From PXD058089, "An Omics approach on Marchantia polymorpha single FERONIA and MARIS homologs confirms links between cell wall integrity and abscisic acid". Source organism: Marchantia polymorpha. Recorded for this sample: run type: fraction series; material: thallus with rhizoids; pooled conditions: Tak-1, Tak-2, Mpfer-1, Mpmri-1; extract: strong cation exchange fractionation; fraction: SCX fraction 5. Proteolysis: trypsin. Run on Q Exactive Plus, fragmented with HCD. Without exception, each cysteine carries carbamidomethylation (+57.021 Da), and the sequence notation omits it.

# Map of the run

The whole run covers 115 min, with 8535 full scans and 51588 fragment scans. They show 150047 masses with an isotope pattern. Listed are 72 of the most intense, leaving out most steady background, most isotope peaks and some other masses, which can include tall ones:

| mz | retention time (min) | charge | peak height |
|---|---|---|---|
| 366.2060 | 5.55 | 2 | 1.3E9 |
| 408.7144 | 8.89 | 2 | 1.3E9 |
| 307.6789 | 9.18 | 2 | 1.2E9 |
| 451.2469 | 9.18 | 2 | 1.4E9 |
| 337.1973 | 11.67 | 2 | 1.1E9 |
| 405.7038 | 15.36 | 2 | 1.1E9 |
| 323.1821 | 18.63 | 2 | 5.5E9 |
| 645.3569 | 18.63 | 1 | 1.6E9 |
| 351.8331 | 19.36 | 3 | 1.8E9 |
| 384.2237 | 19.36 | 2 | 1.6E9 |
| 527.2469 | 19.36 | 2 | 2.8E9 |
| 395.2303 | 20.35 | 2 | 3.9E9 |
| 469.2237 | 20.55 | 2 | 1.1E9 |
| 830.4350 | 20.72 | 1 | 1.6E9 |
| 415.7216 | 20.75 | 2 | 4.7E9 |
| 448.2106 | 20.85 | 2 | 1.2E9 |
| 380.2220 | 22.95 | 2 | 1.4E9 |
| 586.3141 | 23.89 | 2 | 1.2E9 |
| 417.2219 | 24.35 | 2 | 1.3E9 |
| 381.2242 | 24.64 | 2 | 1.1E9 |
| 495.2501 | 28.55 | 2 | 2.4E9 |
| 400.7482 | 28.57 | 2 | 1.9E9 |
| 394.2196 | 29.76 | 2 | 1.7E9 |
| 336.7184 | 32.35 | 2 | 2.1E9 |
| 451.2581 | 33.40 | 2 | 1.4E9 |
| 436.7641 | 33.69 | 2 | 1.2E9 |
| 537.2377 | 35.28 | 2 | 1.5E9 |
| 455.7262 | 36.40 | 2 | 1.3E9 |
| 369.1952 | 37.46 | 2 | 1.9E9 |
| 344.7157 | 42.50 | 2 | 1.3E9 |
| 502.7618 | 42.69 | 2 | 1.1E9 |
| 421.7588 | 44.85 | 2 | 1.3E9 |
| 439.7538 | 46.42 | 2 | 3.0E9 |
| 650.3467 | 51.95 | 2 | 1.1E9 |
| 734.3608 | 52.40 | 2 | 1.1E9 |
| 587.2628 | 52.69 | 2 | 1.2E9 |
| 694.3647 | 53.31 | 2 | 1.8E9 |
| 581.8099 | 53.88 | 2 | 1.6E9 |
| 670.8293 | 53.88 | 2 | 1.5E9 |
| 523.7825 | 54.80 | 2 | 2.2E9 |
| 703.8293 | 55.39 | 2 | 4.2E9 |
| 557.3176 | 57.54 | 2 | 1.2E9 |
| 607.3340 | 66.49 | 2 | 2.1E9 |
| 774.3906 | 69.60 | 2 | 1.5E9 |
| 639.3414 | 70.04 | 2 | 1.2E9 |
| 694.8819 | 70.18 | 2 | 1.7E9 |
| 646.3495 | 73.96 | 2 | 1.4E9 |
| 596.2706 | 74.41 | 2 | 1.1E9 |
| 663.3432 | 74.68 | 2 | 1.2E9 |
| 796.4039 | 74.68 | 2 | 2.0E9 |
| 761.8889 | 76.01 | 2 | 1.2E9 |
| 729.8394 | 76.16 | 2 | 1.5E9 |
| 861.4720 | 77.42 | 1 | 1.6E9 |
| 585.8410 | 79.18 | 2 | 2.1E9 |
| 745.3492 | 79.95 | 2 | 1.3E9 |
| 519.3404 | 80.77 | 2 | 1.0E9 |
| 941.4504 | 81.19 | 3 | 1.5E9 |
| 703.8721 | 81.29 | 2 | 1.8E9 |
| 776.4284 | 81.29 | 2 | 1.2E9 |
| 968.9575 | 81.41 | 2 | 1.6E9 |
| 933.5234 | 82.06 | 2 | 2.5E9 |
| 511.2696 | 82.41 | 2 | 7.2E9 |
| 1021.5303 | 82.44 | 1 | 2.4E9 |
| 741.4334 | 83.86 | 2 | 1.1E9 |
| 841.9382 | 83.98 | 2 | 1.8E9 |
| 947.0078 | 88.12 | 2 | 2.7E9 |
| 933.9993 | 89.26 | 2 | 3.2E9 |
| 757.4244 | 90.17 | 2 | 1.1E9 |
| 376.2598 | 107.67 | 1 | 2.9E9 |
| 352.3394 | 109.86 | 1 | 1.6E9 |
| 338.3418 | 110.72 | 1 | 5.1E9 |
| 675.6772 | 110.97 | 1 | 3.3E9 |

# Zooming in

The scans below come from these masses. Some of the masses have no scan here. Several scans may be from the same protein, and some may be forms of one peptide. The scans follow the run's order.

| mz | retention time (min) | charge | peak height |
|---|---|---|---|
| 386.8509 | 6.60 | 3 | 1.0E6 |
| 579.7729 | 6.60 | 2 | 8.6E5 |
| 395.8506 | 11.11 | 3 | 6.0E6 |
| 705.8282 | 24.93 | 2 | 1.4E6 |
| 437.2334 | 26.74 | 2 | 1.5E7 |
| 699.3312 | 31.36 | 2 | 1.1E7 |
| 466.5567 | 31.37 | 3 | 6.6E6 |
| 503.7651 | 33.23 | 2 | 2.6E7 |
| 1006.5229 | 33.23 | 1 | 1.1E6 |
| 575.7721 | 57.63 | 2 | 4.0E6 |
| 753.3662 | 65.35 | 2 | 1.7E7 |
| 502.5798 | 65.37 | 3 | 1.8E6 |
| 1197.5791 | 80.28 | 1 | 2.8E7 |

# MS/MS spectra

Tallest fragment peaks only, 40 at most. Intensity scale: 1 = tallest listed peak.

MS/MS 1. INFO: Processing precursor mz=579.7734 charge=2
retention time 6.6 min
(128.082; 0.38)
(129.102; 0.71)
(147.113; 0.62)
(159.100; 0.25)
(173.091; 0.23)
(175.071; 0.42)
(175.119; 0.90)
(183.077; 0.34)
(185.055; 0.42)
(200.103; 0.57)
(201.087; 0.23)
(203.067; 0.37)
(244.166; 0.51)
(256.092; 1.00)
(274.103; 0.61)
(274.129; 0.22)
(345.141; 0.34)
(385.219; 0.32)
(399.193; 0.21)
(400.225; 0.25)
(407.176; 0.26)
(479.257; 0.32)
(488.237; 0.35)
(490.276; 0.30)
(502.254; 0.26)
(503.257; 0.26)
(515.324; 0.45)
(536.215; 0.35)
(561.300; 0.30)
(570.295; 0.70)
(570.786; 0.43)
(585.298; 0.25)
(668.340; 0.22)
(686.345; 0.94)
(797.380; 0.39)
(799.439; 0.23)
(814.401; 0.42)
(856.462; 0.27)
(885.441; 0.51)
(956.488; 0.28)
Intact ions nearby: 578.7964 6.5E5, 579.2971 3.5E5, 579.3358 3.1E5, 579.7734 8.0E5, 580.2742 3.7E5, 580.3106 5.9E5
Best match: DSAAQTAEHTK, 99%
Peak labels: y(1) +K (147.113); y(3) +HT (385.219); y(5) +AE (585.298); y(6) +T (686.345); y(7) +Q (814.401); y(8) +A (885.441); y(9) +A (956.488); b(2) +DS (203.067); b(3) +A (274.103); b(4) +A (345.141); y(1)-H2O (129.102); y(6)-H2O (668.340); y(7)-NH3 (797.380); y(7)-NH3^2 (399.193); b(2)-H2O (185.055); b(3)-H2O (256.092); a(2) (175.071); int. TA (173.091); int. AE-H2O (183.077); int. AQ (200.103); int. AE (201.087)

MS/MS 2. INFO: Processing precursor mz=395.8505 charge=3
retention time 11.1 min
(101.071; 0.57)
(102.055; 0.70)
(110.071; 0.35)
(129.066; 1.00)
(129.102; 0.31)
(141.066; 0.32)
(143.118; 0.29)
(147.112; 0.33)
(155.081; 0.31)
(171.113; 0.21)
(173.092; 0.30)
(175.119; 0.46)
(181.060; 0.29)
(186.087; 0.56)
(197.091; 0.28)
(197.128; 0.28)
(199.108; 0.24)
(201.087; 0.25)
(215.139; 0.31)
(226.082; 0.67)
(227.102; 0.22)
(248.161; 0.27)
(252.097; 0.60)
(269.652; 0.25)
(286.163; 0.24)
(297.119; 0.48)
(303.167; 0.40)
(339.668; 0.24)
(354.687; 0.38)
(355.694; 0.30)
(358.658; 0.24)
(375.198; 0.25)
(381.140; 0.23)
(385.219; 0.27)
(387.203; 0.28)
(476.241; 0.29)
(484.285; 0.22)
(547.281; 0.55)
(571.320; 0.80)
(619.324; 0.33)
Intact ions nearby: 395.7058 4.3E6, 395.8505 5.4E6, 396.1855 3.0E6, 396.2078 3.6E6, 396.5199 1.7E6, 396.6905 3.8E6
Best match: none found

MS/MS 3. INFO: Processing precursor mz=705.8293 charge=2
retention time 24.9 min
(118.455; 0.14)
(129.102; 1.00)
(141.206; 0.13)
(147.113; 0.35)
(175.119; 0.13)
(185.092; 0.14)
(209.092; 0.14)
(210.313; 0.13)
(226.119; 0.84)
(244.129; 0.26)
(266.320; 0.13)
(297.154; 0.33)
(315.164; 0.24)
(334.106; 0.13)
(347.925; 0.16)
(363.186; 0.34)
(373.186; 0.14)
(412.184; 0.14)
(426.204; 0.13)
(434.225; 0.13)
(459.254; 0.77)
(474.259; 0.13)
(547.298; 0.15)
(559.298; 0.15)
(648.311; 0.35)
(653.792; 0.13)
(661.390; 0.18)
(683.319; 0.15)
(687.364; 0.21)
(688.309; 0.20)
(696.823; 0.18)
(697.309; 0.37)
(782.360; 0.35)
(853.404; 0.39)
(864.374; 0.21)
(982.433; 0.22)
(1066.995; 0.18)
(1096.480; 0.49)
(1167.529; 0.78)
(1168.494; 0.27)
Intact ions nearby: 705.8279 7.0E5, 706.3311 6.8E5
Best match: DKANEASNFASEK, 99%
Peak labels: y(1) +K (147.113); y(3) +SE (363.186); y(4) +A (434.225); y(7) +SNF (782.360); y(8) +A (853.404); y(9) +E (982.433); y(10) +N (1096.480); y(11) +A (1167.529); y(12)^2 +K (648.311); b(2) +DK (244.129); b(3) +A (315.164); y(1)-H2O (129.102); b(2)-H2O (226.119); b(3)-H2O (297.154); b(4)-NH3 (412.184); precursor-H2O^2 (696.823); precursor-NH3^2 (697.309)

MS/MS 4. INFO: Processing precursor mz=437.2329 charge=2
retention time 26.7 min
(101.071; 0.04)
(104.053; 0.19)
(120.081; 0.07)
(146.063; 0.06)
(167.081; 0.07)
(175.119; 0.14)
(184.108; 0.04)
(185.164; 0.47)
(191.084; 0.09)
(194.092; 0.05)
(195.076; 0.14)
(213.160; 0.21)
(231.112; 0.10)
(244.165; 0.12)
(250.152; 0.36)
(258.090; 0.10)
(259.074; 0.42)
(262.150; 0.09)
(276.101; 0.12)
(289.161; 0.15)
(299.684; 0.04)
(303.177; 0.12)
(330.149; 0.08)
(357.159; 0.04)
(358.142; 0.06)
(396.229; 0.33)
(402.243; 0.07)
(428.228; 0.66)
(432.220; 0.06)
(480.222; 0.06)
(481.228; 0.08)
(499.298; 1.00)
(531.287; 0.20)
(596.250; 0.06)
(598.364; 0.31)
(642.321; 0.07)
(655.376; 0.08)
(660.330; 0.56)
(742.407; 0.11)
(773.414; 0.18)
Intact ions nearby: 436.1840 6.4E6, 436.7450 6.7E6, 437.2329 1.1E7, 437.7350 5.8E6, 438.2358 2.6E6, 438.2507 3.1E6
Best match: QM[+15.9949]VPLGGR, 99%
Peak labels: y(1) +R (175.119); y(3) +GG (289.161); y(4) +L (402.243); y(5) +P (499.298); y(5)^2 (250.152); y(6) +V (598.364); y(6)^2 (299.684); b(2) +QM[+15.9949] (276.101); b(6) (642.321); b(2)-H2O (258.090); b(2)-NH3 (259.074); b(3)-H2O (357.159); b(3)-NH3 (358.142); a(1) (101.071); precursor-H2O^2 (428.228); M immonium (104.053)
Probable second peptide in the scan: VLEVEQR (2+, m/z 436.75): b(2) (213.160); y(2) (303.177); y(3) (432.220); y(4) (531.287); y(5) (660.330); y(6) (773.414)

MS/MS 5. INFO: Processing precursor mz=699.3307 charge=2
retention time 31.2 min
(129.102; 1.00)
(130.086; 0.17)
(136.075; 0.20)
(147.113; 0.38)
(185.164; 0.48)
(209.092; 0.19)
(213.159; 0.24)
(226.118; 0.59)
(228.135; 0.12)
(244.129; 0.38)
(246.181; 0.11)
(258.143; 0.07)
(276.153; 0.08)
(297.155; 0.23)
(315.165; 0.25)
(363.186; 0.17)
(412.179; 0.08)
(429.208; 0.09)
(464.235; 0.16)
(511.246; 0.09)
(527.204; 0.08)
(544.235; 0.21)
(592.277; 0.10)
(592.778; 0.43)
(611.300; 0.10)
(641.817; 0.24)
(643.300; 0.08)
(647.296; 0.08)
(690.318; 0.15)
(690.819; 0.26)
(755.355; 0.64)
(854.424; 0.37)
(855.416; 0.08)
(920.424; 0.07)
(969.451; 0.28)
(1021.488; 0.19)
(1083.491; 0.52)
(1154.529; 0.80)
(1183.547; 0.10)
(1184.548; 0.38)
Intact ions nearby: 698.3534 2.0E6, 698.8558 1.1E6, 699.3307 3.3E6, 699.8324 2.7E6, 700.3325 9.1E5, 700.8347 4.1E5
Best match: DKANDVGSFTSEK, 99%
Peak labels: y(1) +K (147.113); y(2) +E (276.153); y(3) +S (363.186); y(4) +T (464.235); y(5) +F (611.300); y(7) +GS (755.355); y(8) +V (854.424); y(9) +D (969.451); y(10) +N (1083.491); y(11) +A (1154.529); y(12)^2 +K (641.817); b(2) +DK (244.129); b(3) +A (315.165); b(4) +N (429.208); b(5) +D (544.235); b(6) +V (643.300); y(1)-H2O (129.102); y(1)-NH3 (130.086); y(2)-H2O (258.143); b(2)-H2O (226.118); b(3)-H2O (297.155); b(4)-NH3 (412.179); b(5)-NH3 (527.204); precursor-H2O^2 (690.318); precursor-NH3^2 (690.819)

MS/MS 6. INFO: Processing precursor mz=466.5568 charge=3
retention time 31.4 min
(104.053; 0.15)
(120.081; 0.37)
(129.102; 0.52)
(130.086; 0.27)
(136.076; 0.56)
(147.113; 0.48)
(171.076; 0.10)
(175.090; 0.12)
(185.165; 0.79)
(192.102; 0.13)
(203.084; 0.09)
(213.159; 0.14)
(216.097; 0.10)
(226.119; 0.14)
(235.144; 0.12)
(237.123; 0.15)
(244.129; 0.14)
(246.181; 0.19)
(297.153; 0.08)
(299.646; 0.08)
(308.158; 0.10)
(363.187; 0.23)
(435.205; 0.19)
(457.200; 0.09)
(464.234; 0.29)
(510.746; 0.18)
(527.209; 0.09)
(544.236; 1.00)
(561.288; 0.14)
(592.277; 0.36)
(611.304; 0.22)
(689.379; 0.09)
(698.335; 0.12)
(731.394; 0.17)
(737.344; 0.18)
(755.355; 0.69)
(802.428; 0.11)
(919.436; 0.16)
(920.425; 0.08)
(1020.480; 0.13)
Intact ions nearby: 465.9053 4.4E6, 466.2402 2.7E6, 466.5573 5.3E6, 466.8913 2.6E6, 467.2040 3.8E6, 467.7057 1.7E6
Same neutral mass as scan 5, in a different charge state and at about the same time. The peaks in common include scan 5's b(2), b(5), y(1), y(3), y(4), y(5) and y(7).
Best match: DKANDVGSFTSEK, 99%
Peak labels: y(1) +K (147.113); y(3) +SE (363.187); y(4) +T (464.234); y(5) +F (611.304); y(6) +S (698.335); y(7) +G (755.355); b(2) +DK (244.129); b(5) +AND (544.236); y(1)-H2O (129.102); y(1)-NH3 (130.086); y(7)-H2O (737.344); b(2)-H2O (226.119); b(3)-H2O (297.153); b(5)-NH3 (527.209); F immonium (120.081)

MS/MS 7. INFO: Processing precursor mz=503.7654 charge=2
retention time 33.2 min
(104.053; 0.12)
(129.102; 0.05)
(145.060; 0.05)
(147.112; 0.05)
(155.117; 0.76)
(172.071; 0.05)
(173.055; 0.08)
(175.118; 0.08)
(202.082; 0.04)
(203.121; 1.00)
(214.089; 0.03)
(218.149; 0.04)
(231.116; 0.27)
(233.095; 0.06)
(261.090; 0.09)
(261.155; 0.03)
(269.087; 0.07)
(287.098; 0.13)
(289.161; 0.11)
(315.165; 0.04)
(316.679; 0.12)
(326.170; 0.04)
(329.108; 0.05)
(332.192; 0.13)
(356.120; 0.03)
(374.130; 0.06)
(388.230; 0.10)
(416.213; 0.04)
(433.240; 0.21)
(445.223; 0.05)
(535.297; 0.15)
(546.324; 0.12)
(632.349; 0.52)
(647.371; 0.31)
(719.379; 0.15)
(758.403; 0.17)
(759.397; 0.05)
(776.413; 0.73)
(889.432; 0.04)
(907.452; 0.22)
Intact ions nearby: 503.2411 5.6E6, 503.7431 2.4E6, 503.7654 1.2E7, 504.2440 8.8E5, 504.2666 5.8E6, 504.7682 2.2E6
Best match: VMETLTNAK, 99%
Peak labels: y(1) +K (147.112); y(2) +A (218.149); y(3) +N (332.192); y(4) +T (433.240); y(5) +L (546.324); y(6) +T (647.371); y(7) +E (776.413); y(8) +M (907.452); b(2) +VM (231.116); y(1)-H2O (129.102); y(3)-NH3 (315.165); y(4)-NH3 (416.213); y(7)-H2O (758.403); y(8)-H2O^2 (445.223); a(2) (203.121); int. ME-CO (233.095); int. ME (261.090); M immonium (104.053)

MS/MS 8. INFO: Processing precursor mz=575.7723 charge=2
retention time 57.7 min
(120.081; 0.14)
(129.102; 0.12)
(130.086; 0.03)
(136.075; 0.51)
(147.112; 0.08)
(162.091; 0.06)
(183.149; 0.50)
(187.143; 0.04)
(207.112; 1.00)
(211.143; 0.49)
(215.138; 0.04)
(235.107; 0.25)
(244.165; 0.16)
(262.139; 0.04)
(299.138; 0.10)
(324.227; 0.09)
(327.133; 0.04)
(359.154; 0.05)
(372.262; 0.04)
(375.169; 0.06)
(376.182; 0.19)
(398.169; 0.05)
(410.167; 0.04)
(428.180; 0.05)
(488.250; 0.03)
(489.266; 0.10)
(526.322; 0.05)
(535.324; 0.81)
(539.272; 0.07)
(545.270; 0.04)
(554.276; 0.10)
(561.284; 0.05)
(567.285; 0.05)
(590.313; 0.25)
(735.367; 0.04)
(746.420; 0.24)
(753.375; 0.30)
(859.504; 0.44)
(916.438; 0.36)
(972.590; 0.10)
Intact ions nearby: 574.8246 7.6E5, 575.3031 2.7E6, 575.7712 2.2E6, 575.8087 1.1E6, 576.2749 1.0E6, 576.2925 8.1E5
Best match: SFYYTINDK, 99%
Peak labels: y(1) +K (147.112); y(2) +D (262.139); y(3) +N (376.182); y(4) +I (489.266); y(5) +T (590.313); y(6) +Y (753.375); y(7) +Y (916.438); b(2) +SF (235.107); b(3) +Y (398.169); y(1)-H2O (129.102); y(1)-NH3 (130.086); y(3)-NH3 (359.154); y(6)-H2O (735.367); a(2) (207.112); int. TI-CO (187.143); int. TI (215.138); int. YY-CO (299.138); int. YY (327.133); int. YYT-H2O (410.167); int. YYT (428.180); F immonium (120.081); Y immonium (136.075)

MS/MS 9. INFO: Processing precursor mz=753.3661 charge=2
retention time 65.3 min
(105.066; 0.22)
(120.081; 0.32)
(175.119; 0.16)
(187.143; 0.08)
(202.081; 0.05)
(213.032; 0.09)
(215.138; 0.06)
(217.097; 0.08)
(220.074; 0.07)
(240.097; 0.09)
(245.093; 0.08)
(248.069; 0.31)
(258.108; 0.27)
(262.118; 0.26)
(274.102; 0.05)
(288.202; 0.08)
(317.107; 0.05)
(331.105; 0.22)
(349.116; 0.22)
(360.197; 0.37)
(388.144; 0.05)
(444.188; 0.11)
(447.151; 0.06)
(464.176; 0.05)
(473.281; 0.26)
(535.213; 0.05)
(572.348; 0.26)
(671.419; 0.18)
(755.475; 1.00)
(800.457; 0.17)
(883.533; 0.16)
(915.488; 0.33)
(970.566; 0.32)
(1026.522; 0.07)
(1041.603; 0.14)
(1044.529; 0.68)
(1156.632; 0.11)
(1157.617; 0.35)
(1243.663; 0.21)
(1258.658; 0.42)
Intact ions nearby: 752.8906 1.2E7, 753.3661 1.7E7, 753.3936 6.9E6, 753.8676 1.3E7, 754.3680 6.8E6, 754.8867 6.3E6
Best match: SCTIEDEVVIGQR, 99%
Peak labels: y(1) +R (175.119); y(3) +GQ (360.197); y(4) +I (473.281); y(5) +V (572.348); y(6) +V (671.419); y(7) +E (800.457); y(8) +D (915.488); y(9) +E (1044.529); y(10) +I (1157.617); y(11) +T (1258.658); b(2) +SC (248.069); b(3) +T (349.116); y(9)-H2O (1026.522); b(3)-H2O (331.105); b(4)-H2O (444.188); a(2) (220.074); int. TI-CO (187.143); int. TI (215.138)
Probable second peptide in the scan: FNSDASQPSALVIR (2+, m/z 752.89): b(2) (262.118); y(2) (288.202); b(4) (464.176); b(5) (535.213); y(7) (755.475); y(8) (883.533); y(9) (970.566); y(10) (1041.603); y(11) (1156.632); y(12) (1243.663)

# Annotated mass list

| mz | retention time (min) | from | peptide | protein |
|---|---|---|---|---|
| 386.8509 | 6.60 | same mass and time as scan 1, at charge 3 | DSAAQTAEHTK | Uncharacterized protein (A0A176VHQ4) |
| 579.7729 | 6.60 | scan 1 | DSAAQTAEHTK | Uncharacterized protein (A0A176VHQ4) |
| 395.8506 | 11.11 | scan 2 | not assigned | - |
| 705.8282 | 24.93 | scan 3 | DKANEASNFASEK | Uncharacterized protein (A0A176VHQ4) |
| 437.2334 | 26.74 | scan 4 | QM[+15.9949]VPLGGR | Gamma carbonic anhydrase-like 1, mitochondrial (A0AAF6AN16) |
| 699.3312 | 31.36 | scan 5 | DKANDVGSFTSEK | a variant or close relative of Uncharacterized protein (A0A176VHQ4) |
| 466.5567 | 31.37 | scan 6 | DKANDVGSFTSEK | a variant or close relative of Uncharacterized protein (A0A176VHQ4) |
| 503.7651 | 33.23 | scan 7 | VMETLTNAK | Uncharacterized protein (A0A176VHQ4) |
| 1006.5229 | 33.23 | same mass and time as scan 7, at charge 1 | VMETLTNAK | Uncharacterized protein (A0A176VHQ4) |
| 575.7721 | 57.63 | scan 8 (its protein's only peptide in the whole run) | SFYYTINDK | rpl32 (rests on one peptide) |
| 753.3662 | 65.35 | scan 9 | SCTIEDEVVIGQR | Gamma carbonic anhydrase-like 1, mitochondrial (A0AAF6AN16) |
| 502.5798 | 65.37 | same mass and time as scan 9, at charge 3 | SCTIEDEVVIGQR | Gamma carbonic anhydrase-like 1, mitochondrial (A0AAF6AN16) |
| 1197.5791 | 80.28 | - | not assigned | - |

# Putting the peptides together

- Scans 1, 3, 5, 6 and 7: 4 peptides of Uncharacterized protein (AXG93_4698s1400, A0A176VHQ4) or of its close relatives.
- Scans 4 and 9: 2 peptides of Gamma carbonic anhydrase-like 1, mitochondrial (Mp_1g08730, A0AAF6AN16). These scans cover residues 74-81 and 166-178 of its 269 residues.